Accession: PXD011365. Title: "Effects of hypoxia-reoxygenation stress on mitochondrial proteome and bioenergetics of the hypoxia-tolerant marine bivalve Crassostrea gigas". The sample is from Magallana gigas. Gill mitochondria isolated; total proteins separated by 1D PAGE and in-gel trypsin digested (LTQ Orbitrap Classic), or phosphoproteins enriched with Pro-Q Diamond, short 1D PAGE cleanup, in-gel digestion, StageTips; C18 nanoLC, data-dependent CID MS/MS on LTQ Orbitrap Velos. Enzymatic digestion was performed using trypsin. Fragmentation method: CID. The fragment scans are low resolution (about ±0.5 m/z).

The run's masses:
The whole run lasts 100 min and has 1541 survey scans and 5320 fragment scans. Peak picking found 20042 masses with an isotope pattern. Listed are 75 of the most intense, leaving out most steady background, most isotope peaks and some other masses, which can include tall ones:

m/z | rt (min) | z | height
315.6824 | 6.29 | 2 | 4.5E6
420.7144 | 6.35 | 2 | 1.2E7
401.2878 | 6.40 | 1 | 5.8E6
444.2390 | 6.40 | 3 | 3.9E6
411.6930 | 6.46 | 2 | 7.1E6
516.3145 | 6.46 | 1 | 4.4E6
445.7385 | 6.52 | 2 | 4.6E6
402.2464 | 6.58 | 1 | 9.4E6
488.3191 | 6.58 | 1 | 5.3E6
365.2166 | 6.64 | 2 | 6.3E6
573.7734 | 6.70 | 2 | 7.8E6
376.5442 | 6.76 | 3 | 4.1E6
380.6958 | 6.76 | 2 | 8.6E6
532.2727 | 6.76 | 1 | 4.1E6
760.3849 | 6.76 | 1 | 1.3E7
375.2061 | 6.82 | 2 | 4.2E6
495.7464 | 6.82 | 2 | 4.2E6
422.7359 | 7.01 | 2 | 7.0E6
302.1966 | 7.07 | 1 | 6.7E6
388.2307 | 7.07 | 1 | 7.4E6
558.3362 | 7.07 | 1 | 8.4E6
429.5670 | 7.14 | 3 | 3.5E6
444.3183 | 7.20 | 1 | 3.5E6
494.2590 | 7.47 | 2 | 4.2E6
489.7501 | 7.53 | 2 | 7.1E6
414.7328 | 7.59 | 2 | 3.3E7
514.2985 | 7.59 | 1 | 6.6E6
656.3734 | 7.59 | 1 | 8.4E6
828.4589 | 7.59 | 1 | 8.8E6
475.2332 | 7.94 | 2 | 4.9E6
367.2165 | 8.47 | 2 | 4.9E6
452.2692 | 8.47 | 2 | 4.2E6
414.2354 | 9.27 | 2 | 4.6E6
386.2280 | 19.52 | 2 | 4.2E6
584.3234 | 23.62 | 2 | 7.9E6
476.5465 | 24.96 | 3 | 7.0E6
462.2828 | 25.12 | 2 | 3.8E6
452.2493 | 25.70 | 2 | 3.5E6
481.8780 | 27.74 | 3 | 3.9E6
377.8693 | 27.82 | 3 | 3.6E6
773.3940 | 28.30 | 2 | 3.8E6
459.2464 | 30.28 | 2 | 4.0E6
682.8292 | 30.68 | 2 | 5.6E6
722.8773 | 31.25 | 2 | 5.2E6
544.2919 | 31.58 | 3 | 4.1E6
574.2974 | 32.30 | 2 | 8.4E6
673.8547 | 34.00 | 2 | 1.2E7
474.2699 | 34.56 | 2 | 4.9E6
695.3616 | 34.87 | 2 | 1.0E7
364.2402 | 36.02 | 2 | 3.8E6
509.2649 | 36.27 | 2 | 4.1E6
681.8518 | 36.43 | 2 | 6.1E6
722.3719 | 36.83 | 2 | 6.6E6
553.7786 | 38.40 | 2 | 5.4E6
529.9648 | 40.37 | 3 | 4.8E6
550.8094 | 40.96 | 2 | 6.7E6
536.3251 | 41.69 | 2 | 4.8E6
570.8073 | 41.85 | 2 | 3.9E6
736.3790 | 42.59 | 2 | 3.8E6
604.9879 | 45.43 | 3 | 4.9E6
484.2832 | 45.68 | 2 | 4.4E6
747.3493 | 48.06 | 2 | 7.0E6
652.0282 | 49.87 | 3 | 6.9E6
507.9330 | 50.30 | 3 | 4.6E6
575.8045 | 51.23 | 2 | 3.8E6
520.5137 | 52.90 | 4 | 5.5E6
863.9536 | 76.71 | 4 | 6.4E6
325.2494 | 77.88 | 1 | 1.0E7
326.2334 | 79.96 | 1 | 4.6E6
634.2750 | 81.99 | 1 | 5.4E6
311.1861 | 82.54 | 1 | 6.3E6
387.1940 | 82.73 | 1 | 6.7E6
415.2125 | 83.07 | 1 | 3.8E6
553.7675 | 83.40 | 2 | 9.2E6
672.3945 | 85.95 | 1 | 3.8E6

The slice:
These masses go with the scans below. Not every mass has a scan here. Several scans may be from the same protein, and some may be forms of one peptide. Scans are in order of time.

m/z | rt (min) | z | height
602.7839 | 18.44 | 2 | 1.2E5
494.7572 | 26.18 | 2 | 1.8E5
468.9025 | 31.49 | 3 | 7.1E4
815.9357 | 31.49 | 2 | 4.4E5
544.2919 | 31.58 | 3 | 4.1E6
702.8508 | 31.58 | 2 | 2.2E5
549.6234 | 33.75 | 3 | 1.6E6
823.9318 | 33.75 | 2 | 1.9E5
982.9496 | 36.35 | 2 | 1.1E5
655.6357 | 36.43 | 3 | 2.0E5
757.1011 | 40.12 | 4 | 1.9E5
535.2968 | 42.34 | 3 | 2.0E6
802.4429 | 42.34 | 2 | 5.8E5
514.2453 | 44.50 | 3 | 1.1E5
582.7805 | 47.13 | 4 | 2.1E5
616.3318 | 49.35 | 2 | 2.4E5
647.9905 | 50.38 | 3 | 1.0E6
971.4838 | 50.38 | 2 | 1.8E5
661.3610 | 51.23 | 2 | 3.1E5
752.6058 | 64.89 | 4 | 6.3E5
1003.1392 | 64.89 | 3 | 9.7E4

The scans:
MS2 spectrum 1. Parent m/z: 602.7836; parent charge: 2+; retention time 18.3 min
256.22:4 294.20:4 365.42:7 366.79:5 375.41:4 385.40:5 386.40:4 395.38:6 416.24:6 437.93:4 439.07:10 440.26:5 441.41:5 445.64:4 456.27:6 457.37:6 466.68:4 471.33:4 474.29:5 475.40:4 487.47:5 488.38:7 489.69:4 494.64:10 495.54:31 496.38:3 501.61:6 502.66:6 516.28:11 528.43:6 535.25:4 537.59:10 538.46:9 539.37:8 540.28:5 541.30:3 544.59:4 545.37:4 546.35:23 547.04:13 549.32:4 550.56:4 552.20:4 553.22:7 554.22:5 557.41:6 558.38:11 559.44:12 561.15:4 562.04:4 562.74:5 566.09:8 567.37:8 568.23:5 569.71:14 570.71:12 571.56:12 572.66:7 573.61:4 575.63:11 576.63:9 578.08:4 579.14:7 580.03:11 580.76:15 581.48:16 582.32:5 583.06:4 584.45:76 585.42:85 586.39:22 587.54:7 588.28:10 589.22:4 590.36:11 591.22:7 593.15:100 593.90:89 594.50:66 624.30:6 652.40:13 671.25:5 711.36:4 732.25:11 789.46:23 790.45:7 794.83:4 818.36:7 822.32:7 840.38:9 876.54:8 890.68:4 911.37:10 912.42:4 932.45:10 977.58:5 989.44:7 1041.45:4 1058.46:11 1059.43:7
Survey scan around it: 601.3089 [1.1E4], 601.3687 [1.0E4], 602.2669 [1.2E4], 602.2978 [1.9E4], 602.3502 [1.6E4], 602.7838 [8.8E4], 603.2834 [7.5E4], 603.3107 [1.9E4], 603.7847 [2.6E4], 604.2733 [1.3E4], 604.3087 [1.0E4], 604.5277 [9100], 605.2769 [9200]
Peptide matches:
#1 [Acetyl]-ATNSHASEAFK - high, 99%
Identified fragments: 294.20 y_2; 416.24 b_4; 439.07 y_8++; 495.54 y_9++; 535.25 b_5-H2O; 546.35 y_10++; 553.22 b_5; 581.48 y_5; 582.32 y_5 M+1; 593.90 prec-H2O++; 624.30 b_6; 652.40 y_6; 711.36 b_7; 789.46 y_7; 790.45 y_7 M+1; 822.32 b_8-H2O; 840.38 b_8; 876.54 y_8; 911.37 b_9; 912.42 b_9 M+1; 1041.45 b_10-NH3; 1058.46 b_10; 1059.43 b_10 M+1

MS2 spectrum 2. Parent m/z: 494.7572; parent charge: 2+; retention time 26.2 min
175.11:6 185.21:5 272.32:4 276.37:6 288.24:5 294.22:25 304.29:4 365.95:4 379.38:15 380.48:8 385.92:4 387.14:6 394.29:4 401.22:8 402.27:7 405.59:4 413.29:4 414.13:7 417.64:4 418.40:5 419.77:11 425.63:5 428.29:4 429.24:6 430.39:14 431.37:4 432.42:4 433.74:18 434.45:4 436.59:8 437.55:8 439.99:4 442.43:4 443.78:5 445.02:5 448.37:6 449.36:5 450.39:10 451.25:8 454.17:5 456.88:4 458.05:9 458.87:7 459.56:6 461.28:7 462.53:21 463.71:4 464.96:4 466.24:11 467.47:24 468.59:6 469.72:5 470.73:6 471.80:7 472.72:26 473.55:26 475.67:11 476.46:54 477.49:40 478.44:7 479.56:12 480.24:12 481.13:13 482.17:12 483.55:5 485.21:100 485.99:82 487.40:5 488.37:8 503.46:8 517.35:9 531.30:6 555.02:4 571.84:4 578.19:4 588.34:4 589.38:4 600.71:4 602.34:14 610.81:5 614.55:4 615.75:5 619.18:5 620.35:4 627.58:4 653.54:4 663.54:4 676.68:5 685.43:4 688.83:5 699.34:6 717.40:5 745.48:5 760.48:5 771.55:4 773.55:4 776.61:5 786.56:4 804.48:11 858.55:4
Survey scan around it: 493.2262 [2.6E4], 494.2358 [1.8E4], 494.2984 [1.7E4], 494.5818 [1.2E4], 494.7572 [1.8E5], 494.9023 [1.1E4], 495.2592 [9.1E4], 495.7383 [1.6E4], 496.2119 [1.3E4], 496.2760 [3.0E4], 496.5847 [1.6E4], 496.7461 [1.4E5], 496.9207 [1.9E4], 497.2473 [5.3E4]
Peptide matches:
#1 SPSDVTNLR - fairly high, 95%
Identified fragments: 175.11 y_1; 185.21 b_2; 288.24 y_2; 387.14 b_4; 602.34 y_5; 699.34 y_6-H2O; 717.40 y_6; 804.48 y_7

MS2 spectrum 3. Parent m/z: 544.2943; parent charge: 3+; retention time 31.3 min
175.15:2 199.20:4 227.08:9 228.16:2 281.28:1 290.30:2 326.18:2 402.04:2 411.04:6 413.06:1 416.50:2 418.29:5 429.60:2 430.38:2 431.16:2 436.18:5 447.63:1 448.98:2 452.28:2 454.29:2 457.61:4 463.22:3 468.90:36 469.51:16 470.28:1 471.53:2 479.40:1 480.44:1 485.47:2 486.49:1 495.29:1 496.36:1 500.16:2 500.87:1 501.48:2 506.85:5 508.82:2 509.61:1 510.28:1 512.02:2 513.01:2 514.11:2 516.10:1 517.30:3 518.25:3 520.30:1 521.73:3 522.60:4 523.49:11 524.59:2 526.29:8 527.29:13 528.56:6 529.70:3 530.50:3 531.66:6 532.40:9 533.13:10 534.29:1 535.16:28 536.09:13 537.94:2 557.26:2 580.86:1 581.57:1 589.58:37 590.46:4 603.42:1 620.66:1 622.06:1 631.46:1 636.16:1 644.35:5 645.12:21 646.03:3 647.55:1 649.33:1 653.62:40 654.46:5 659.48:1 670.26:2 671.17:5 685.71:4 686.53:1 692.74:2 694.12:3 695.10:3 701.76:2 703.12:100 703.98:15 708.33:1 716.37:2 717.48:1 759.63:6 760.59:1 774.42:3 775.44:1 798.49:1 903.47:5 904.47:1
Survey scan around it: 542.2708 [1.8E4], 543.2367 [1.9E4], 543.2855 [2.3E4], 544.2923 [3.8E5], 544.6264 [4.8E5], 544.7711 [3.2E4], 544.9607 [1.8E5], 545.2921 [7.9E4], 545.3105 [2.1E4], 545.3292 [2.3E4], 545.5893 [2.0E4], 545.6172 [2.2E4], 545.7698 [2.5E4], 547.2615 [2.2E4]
Peptide matches:
#1 LLVQNQDEM[Oxidation]LKAGR - high, 99%
Identified fragments: 199.20 a_2; 227.08 b_2; 326.18 b_3; 523.49 y_9-H2O++; 526.29 y_5-H2O; 527.29 y_5-NH3; 532.40 y_9++; 535.16 b_9-H2O++; 589.58 y_10++; 653.62 y_11++; 703.12 y_12++; 759.63 y_13++

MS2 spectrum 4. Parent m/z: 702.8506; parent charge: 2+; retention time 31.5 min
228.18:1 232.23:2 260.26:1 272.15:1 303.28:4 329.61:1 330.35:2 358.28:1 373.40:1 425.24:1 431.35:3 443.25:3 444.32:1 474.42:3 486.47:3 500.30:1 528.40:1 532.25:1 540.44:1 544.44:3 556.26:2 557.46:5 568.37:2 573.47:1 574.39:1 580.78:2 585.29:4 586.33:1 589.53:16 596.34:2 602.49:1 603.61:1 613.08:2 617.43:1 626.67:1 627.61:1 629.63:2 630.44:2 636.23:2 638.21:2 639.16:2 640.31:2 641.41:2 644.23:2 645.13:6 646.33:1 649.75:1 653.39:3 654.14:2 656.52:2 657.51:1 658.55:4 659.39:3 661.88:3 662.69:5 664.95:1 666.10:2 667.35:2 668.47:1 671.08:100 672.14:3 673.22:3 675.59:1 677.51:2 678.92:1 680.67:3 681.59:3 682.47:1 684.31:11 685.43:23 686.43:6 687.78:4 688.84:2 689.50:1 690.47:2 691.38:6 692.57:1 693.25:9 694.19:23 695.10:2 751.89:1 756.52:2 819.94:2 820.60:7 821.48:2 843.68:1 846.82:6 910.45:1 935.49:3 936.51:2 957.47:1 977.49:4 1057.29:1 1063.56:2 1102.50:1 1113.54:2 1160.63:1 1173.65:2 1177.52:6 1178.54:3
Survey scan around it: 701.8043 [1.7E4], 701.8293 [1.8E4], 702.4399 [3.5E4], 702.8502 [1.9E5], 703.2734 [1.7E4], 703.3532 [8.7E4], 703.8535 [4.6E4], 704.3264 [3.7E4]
Peptide matches:
#1 VQNQDEM[Oxidation]LKAGR - high, 99%
Identified fragments: 303.28 y_3; 431.35 y_4; 544.44 y_5; 585.29 b_5; 586.33 b_5 M+1; 589.53 y_10++; 653.39 y_11++; 691.38 y_6; 692.57 y_6 M+1; 694.19 prec-H2O++; 820.60 y_7; 821.48 y_7 M+1; 935.49 y_8; 936.51 y_8 M+1; 1173.65 b_10; 1177.52 y_10; 1178.54 y_10 M+1

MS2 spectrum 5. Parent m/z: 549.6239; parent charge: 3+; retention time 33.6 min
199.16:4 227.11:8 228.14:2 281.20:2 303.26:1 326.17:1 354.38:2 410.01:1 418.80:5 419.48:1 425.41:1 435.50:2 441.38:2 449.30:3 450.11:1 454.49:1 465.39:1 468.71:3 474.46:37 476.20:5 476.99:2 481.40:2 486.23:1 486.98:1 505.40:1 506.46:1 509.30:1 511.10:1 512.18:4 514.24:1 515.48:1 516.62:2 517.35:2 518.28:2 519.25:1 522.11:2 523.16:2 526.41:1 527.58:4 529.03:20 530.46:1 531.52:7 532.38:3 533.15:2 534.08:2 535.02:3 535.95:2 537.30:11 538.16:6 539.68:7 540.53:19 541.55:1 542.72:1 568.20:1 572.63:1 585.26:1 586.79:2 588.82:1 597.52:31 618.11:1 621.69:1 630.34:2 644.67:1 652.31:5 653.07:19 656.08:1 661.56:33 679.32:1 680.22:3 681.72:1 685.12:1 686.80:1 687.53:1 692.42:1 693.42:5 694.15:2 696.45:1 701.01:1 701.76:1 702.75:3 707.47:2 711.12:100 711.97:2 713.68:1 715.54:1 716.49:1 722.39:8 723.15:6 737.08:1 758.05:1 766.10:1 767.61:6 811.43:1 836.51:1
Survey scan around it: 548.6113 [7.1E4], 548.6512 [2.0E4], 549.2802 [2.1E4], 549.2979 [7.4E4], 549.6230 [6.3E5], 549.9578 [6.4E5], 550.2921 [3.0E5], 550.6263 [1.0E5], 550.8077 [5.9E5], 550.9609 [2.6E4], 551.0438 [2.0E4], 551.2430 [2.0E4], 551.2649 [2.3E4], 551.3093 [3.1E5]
Relative to scan 3, the neutral mass is about 15.99 Da heavier. The peaks in common include scan 3's b_2. Moved by the same mass, divided by the ion's charge: scan 3's y_9++ to 540.53, y_10++ to 597.52, y_11++ to 661.56, y_12++ to 711.12, y_13++ to 767.61.
Peptide matches:
#1 LLVQNQDEM[Dioxidation]LKAGR - fairly high, 90%
Identified fragments: 199.16 a_2; 227.11 b_2; 418.80 y_7++; 474.46 y_12+++; 476.20 y_8++; 540.53 y_9++; 597.52 y_10++; 661.56 y_11++; 711.12 y_12++; 767.61 y_13++

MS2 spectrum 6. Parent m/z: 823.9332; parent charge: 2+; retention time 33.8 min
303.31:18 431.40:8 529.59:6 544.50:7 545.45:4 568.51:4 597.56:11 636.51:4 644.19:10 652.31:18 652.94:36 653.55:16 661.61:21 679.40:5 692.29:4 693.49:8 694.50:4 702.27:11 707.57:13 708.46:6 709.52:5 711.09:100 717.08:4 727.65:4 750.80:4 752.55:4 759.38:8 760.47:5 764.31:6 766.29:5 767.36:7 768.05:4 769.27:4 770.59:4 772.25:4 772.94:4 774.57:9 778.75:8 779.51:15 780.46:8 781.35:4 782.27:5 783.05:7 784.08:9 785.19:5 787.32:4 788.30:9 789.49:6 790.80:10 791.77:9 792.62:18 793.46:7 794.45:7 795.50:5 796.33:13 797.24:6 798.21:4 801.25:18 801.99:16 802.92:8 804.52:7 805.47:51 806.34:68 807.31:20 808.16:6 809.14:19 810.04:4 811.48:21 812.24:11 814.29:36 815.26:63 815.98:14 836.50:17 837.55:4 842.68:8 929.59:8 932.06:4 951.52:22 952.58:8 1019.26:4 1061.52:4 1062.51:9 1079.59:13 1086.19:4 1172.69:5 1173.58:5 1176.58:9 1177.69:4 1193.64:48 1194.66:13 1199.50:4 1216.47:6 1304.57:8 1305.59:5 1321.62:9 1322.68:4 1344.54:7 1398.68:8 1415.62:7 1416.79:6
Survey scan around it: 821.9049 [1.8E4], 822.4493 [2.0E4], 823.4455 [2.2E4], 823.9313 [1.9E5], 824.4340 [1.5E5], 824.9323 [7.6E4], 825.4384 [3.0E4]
The same neutral mass as scan 5, in a different charge state and at about the same time. Shared peaks include that scan's y_10++, y_11++ and y_12++.
Peptide matches:
#1 LLVQNQDEM[Dioxidation]LKAGR - fairly high, 90%
Identified fragments: 303.31 y_3; 431.40 y_4; 544.50 y_5; 568.51 b_5; 597.56 y_10++; 661.61 y_11++; 679.40 b_6-NH3; 707.57 y_6; 708.46 y_6 M+1; 711.09 y_12++; 794.45 b_7-NH3; 811.48 b_7; 815.26 prec-H2O++; 836.50 y_7; 837.55 y_7 M+1; 951.52 y_8; 952.58 y_8 M+1; 1061.52 y_9-H2O; 1062.51 y_9-NH3; 1079.59 y_9; 1176.58 y_10-NH3; 1177.69 y_10-NH3 M+1; 1193.64 y_10; 1194.66 y_10 M+1; 1304.57 y_11-NH3; 1305.59 y_11-NH3 M+1; 1321.62 y_11; 1322.68 y_11 M+1; 1398.68 b_12-NH3

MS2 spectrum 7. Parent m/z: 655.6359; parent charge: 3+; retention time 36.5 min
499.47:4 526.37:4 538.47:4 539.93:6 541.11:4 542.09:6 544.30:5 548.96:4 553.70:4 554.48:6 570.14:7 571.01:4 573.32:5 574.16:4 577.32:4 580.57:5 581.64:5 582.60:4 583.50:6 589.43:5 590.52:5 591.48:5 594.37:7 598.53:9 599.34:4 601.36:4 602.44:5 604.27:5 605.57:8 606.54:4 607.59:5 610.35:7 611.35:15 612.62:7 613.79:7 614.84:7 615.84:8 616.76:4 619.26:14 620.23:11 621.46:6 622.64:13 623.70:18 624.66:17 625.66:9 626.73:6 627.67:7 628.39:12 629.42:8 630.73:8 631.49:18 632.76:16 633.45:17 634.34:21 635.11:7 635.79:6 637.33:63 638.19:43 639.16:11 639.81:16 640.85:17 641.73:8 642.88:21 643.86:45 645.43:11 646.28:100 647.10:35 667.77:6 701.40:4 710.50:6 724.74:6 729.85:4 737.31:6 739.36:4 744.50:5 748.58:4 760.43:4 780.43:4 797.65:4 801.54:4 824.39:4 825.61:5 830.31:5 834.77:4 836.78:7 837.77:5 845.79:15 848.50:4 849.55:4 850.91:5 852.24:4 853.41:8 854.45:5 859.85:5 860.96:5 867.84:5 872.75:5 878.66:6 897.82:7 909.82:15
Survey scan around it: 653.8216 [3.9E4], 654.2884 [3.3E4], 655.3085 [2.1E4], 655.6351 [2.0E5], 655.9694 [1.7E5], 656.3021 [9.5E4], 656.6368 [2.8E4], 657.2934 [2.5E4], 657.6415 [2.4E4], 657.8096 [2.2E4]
Peptide matches:
#1 QTDTANEM[Oxidation]ADQIDQLQK - fairly high, 90%
Identified fragments: 611.35 b_11++; 631.49 y_5; 845.79 b_15++; 909.82 b_16++ or y_16-H2O++

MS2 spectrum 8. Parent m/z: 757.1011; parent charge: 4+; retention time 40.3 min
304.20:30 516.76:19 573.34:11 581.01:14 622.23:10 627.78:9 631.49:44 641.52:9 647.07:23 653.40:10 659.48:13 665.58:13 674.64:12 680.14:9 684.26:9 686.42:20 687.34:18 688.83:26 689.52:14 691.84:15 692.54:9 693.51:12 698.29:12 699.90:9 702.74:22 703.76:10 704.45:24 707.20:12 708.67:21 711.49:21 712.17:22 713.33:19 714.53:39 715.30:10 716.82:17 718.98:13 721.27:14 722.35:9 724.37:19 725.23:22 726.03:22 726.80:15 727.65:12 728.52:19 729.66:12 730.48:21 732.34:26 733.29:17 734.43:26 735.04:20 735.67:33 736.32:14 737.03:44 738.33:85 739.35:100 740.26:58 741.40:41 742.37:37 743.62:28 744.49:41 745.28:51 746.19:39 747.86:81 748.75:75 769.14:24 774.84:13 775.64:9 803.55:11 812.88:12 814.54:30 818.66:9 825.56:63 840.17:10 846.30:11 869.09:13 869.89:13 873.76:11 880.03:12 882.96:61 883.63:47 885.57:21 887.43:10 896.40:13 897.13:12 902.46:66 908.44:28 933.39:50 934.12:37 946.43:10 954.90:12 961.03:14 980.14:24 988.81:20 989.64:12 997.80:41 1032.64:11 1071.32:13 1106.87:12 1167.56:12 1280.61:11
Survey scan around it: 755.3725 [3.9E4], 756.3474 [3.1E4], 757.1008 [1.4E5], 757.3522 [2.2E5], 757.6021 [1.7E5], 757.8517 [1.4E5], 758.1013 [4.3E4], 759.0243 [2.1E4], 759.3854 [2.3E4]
Peptide matches:
#1 KLESDIQAM[Oxidation]QTDLDEM[Oxidation]NNEVKAADER - high, 99%
Identified fragments: 304.20 y_2; 573.34 b_5 or y_10++; 581.01 b_10++; 631.49 b_11++; 686.42 b_6; 688.83 b_12++; 714.53 y_18+++; 738.33 y_19+++; 745.28 b_13++; 769.14 y_13++; 814.54 b_7; 825.56 y_14++; 882.96 y_15++; 885.57 b_8; 933.39 y_16++; 997.80 y_17++ or b_17++; 1032.64 b_9

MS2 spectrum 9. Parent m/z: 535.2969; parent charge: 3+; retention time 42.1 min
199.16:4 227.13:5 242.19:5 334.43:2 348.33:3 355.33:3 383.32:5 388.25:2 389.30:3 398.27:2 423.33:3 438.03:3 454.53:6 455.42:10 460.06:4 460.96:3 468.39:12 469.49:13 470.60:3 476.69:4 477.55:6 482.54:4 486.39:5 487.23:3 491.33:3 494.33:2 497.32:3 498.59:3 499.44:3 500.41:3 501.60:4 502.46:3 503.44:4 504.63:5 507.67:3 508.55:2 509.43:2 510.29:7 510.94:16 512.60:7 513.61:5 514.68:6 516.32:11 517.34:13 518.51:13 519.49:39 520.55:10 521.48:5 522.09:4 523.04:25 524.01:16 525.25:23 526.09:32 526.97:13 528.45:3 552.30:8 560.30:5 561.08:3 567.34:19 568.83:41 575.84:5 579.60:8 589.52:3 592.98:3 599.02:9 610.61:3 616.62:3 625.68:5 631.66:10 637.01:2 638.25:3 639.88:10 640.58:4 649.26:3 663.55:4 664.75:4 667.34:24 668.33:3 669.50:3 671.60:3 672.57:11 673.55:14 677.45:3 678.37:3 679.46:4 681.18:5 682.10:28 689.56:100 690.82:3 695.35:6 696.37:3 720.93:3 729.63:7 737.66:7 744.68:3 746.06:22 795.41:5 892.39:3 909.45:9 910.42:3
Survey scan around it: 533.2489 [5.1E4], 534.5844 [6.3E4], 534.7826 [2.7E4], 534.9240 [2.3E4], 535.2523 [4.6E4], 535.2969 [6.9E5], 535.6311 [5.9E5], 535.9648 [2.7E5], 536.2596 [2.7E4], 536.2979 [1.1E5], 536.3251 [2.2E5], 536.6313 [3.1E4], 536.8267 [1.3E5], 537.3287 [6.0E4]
Peptide matches:
#1 IKLLVQNQDEM[Dioxidation]LK - fairly high, 90%
Identified fragments: 355.33 b_3; 423.33 y_3; 455.42 y_7++; 468.39 b_4; 469.49 b_8++; 519.49 y_8++; 552.30 y_4; 567.34 b_5; 568.83 y_9++; 667.34 y_5; 668.33 y_5 M+1; 682.10 y_11++; 746.06 y_12++; 795.41 y_6; 909.45 y_7; 910.42 y_7 M+1

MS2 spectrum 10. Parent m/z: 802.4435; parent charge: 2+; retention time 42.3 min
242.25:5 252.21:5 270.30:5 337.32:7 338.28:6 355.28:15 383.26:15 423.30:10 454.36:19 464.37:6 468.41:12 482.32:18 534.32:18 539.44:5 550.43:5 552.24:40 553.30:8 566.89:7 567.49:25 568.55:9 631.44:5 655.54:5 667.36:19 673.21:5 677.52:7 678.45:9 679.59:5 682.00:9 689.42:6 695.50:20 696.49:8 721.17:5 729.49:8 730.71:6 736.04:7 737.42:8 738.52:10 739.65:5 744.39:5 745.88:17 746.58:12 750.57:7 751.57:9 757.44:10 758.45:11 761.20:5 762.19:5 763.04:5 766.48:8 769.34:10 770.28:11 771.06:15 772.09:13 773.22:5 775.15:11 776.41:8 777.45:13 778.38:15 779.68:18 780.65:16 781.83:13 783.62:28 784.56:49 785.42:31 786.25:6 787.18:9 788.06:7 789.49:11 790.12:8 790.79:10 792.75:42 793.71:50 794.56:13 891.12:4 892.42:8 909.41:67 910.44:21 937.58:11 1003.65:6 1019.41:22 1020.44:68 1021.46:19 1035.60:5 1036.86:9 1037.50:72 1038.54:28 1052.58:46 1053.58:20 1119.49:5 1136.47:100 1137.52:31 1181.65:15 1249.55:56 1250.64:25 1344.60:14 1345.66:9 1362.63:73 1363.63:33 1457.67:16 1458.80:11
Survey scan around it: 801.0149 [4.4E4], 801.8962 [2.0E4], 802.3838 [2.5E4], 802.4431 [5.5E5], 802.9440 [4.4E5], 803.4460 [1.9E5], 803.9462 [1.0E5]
The same neutral mass as scan 9, in a different charge state and at about the same time. Shared peaks include scan 9's b_4, b_5, y_3, y_4, y_5, y_7, y_11++ and y_12++.
Peptide matches:
#1 IKLLVQNQDEM[Dioxidation]LK - fairly high, 90%
Identified fragments: 337.32 b_3-H2O; 355.28 b_3; 423.30 y_3; 468.41 b_4; 534.32 y_4-H2O; 539.44 a_5; 550.43 b_5-NH3; 552.24 y_4; 553.30 y_4 M+1; 567.49 b_5; 568.55 b_5 M+1; 667.36 y_5; 677.52 b_6-H2O; 678.45 b_6-NH3; 679.59 b_6-NH3 M+1; 682.00 y_11++; 695.50 b_6; 696.49 b_6 M+1; 745.88 y_12++; 793.71 prec-H2O++; 892.42 y_7-NH3; 909.41 y_7; 910.44 y_7 M+1; 937.58 b_8; 1019.41 y_8-H2O; 1020.44 y_8-NH3; 1021.46 y_8-NH3 M+1; 1035.60 b_9-NH3; 1037.50 y_8; 1038.54 y_8 M+1; 1052.58 b_9; 1053.58 b_9 M+1; 1119.49 y_9-NH3; 1136.47 y_9; 1137.52 y_9 M+1; 1181.65 b_10; 1249.55 y_10; 1250.64 y_10 M+1; 1344.60 b_11; 1362.63 y_11; 1363.63 y_11 M+1; 1457.67 b_12; 1458.80 b_12 M+1

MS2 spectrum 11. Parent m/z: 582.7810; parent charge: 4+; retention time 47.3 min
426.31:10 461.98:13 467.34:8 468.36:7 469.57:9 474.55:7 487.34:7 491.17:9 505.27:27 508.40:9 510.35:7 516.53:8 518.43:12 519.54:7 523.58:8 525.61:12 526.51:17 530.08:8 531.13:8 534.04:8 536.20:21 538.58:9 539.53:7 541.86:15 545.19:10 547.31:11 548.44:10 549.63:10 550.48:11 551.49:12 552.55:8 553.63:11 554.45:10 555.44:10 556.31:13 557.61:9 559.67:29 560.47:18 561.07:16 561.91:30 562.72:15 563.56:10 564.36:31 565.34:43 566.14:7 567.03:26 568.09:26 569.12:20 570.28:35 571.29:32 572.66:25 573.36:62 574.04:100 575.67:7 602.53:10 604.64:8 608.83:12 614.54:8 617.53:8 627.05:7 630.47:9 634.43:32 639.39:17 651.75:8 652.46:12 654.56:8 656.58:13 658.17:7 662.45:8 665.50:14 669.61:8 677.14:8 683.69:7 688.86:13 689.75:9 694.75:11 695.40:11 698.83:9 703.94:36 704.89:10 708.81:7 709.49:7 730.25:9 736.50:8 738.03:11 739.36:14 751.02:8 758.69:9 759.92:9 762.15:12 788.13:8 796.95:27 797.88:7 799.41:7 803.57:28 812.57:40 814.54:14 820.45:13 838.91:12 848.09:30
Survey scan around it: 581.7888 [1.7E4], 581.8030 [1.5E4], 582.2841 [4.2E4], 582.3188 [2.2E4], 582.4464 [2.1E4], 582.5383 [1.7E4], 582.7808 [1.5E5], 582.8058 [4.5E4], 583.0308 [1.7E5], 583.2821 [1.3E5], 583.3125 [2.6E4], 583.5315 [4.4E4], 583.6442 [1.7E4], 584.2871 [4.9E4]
Peptide matches:
#1 VQHELEDAEERADTAEGSLTK - high, 99%
Identified fragments: 505.27 y_5; 634.43 y_6; 639.39 y_12++; 703.94 y_13++; 736.50 b_6; 739.36 y_14++; 796.95 y_15++; 812.57 b_14++; 848.09 b_15++

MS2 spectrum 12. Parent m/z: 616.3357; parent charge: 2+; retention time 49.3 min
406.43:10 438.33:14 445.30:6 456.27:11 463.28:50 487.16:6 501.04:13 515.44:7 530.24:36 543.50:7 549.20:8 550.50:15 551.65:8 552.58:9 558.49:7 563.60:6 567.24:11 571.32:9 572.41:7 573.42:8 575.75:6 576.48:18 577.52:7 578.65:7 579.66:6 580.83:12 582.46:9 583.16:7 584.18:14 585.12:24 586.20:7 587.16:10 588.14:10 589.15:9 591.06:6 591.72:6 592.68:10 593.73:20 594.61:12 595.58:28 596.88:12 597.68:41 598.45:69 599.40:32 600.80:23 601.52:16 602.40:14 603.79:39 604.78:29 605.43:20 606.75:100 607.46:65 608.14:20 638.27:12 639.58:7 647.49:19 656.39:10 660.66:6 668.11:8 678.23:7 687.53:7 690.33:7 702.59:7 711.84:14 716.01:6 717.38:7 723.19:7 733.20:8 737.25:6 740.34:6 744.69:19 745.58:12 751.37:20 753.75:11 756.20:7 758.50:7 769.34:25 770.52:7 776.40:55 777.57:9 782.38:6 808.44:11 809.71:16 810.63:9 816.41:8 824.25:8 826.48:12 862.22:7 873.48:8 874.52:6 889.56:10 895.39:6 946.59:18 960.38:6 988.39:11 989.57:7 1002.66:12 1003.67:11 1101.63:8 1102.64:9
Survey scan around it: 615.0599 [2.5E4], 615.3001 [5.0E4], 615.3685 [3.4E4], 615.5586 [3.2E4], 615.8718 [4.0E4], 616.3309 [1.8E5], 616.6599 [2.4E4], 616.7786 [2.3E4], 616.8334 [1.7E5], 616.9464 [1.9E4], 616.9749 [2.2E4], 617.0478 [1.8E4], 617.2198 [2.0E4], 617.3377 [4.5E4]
Peptide matches:
#1 ATLGIEALGSDGK - fairly high, 90%
Identified fragments: 406.43 y_4; 438.33 b_5-H2O; 456.27 b_5; 463.28 y_5; 530.24 y_11++; 576.48 y_6; 577.52 y_6 M+1; 607.46 prec-H2O++; 647.49 y_7; 656.39 b_7; 758.50 y_8-H2O; 769.34 b_8; 770.52 b_8 M+1; 776.40 y_8; 777.57 y_8 M+1; 808.44 b_9-H2O; 826.48 b_9; 889.56 y_9; 946.59 y_10

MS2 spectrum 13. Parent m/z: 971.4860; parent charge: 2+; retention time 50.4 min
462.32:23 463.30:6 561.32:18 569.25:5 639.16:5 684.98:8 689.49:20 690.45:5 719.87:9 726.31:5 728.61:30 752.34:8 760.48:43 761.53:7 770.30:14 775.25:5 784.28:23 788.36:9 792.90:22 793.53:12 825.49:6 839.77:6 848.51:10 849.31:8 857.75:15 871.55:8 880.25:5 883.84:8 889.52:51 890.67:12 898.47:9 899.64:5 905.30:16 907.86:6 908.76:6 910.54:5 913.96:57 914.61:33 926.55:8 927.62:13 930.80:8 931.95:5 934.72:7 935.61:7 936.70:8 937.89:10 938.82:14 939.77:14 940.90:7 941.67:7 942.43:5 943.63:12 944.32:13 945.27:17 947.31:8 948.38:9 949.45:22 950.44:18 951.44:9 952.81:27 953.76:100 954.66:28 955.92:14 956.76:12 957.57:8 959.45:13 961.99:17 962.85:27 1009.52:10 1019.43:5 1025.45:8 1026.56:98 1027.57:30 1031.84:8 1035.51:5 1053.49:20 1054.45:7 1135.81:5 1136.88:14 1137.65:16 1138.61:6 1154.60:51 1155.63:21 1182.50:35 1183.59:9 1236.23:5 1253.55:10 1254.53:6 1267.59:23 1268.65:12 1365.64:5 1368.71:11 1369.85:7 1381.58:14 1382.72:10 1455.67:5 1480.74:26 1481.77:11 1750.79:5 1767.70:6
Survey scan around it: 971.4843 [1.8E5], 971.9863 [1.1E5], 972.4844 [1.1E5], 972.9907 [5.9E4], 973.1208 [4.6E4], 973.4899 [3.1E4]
Peptide matches:
#1 DLEESTLQHEAQVSSLR - high, 99%
Identified fragments: 462.32 y_4; 463.30 y_4 M+1; 561.32 y_5; 684.98 y_12++; 689.49 y_6; 690.45 y_6 M+1; 728.61 y_13++; 760.48 y_7; 761.53 y_7 M+1; 770.30 b_7-H2O; 788.36 b_7; 792.90 y_14++; 857.75 y_15++; 889.52 y_8; 890.67 y_8 M+1; 898.47 b_8-H2O; 899.64 b_8-H2O M+1; 913.96 y_16++; 1009.52 y_9-NH3; 1026.56 y_9; 1027.57 y_9 M+1; 1035.51 b_9-H2O; 1053.49 b_9; 1054.45 b_9 M+1; 1154.60 y_10; 1155.63 y_10 M+1; 1182.50 b_10; 1183.59 b_10 M+1; 1253.55 b_11; 1254.53 b_11 M+1; 1267.59 y_11; 1268.65 y_11 M+1; 1368.71 y_12; 1369.85 y_12 M+1; 1381.58 b_12; 1382.72 b_12 M+1; 1455.67 y_13; 1480.74 b_13; 1481.77 b_13 M+1; 1750.79 b_16-NH3

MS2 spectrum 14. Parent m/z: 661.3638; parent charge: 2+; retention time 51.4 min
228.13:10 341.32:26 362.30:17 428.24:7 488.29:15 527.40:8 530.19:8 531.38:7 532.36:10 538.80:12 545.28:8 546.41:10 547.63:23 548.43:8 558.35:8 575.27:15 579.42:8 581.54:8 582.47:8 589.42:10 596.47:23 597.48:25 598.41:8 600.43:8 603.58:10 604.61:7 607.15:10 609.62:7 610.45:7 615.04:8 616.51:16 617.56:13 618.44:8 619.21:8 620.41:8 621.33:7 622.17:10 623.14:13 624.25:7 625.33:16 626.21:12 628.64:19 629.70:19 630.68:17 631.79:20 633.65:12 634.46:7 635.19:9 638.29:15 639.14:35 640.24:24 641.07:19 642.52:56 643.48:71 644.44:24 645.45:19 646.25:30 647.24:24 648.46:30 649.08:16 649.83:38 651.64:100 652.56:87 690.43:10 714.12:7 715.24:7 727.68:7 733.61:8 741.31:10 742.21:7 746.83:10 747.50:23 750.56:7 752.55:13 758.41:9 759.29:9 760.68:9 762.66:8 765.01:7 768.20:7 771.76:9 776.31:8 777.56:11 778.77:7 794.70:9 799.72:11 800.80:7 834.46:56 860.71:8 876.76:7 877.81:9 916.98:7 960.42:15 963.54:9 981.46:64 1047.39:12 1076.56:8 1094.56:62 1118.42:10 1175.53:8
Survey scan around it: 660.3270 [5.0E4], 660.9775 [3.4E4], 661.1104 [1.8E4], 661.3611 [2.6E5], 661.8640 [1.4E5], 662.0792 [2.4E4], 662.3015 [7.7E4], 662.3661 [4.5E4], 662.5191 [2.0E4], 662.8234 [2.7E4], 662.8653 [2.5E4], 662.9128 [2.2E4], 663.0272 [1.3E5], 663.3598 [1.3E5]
Peptide matches:
#1 NILFSGTNISAGK - high, 99%
Identified fragments: 228.13 b_2; 341.32 b_3; 362.30 y_4; 488.29 b_4; 558.35 b_5-NH3; 575.27 b_5; 589.42 y_6; 690.43 y_7; 747.50 y_8; 834.46 y_9; 960.42 b_9; 963.54 y_10-H2O; 981.46 y_10; 1047.39 b_10; 1076.56 y_11-H2O; 1094.56 y_11; 1118.42 b_11; 1175.53 b_12

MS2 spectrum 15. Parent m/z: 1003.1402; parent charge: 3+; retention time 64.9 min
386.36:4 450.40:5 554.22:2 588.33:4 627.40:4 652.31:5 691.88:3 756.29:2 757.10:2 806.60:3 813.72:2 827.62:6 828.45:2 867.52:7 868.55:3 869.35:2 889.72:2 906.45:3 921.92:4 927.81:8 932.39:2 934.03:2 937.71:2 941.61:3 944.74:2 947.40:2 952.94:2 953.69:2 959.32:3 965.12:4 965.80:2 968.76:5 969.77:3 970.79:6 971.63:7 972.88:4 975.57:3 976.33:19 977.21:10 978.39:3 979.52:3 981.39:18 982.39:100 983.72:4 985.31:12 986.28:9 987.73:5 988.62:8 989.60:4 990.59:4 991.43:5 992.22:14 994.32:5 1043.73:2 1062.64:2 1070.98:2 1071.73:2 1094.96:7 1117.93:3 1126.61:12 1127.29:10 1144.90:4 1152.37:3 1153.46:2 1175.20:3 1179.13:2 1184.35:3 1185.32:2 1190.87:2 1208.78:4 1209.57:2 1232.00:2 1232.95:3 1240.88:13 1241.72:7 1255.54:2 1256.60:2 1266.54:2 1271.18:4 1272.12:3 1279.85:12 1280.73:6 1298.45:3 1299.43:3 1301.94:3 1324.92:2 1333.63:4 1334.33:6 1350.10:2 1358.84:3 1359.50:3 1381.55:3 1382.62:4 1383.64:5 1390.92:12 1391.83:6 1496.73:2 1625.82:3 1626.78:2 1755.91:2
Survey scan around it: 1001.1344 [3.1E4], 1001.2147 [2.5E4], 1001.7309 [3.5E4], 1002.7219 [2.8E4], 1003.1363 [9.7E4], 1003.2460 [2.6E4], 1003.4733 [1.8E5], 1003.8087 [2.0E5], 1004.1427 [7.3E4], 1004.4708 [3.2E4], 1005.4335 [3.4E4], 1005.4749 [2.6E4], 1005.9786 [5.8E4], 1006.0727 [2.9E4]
Peptide matches:
#1 NLNADIDTLREQLEEEQESKSDM[Oxidation]QR - high, 99%
Identified fragments: 450.40 y_3; 652.31 y_5; 867.52 y_7; 868.55 y_7 M+1; 941.61 y_15++; 970.79 b_9; 1126.61 y_18++ or b_10; 1184.35 y_19++; 1240.88 y_20++; 1279.85 b_22++; 1298.45 y_21++; 1382.62 y_11; 1390.92 y_23++; 1625.82 b_14; 1626.78 b_14 M+1

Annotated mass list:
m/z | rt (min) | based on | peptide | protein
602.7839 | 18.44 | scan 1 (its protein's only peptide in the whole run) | [Acetyl]-ATNSHASEAFK | Roc domain-containing protein (A0A8W8L3S2) (rests on one peptide)
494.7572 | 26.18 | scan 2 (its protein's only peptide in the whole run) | SPSDVTNLR | Sodium/hydrogen exchanger (A0A8W8IUP2) (rests on one peptide)
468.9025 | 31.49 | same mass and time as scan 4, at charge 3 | VQNQDEM[Oxidation]LKAGR | ADP/ATP translocase (K1R0Y9)
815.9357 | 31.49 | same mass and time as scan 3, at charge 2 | LLVQNQDEM[Oxidation]LKAGR | ADP/ATP translocase (K1R0Y9)
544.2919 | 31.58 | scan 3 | LLVQNQDEM[Oxidation]LKAGR | ADP/ATP translocase (K1R0Y9)
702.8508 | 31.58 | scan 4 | VQNQDEM[Oxidation]LKAGR | ADP/ATP translocase (K1R0Y9)
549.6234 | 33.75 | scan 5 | LLVQNQDEM[Dioxidation]LKAGR | ADP/ATP translocase (K1R0Y9)
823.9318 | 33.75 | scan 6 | LLVQNQDEM[Dioxidation]LKAGR | ADP/ATP translocase (K1R0Y9)
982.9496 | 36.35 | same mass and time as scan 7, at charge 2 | QTDTANEM[Oxidation]ADQIDQLQK | Paramyosin (K1R1B3)
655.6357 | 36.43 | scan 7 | QTDTANEM[Oxidation]ADQIDQLQK | Paramyosin (K1R1B3)
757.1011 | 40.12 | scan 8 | KLESDIQAM[Oxidation]QTDLDEM[Oxidation]NNEVKAADER | Paramyosin (K1R1B3)
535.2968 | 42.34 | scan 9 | IKLLVQNQDEM[Dioxidation]LK | ADP/ATP translocase (K1R0Y9)
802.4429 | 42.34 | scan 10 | IKLLVQNQDEM[Dioxidation]LK | ADP/ATP translocase (K1R0Y9)
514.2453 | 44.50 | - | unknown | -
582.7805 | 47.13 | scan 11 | VQHELEDAEERADTAEGSLTK | Paramyosin (K1R1B3)
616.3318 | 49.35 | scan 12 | ATLGIEALGSDGK | NAD(P)H oxidase (H2O2-forming) (A0A8W8I9Z0)
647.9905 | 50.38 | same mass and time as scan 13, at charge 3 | DLEESTLQHEAQVSSLR | Paramyosin (K1R1B3)
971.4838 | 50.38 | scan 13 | DLEESTLQHEAQVSSLR | Paramyosin (K1R1B3)
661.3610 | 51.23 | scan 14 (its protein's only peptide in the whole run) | NILFSGTNISAGK | Calcium-transporting ATPase (A0A8W8KGA5) (rests on one peptide)
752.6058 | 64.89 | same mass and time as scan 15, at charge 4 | NLNADIDTLREQLEEEQESKSDM[Oxidation]QR | Paramyosin (K1R1B3)
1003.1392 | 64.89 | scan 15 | NLNADIDTLREQLEEEQESKSDM[Oxidation]QR | Paramyosin (K1R1B3)

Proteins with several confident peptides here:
- Scans 3, 4, 5, 6, 9 and 10: 3 peptides of ADP/ATP translocase (CGI_10025401, K1R0Y9, Magallana gigas). These scans cover residues 32-47 of its 306 residues.
- Scans 7, 8, 11, 13 and 15: 5 peptides of Paramyosin (CGI_10025110, K1R1B3, Magallana gigas). These scans cover residues 194-210, 213-229, 352-376, 468-493 and 638-658 of its 712 residues.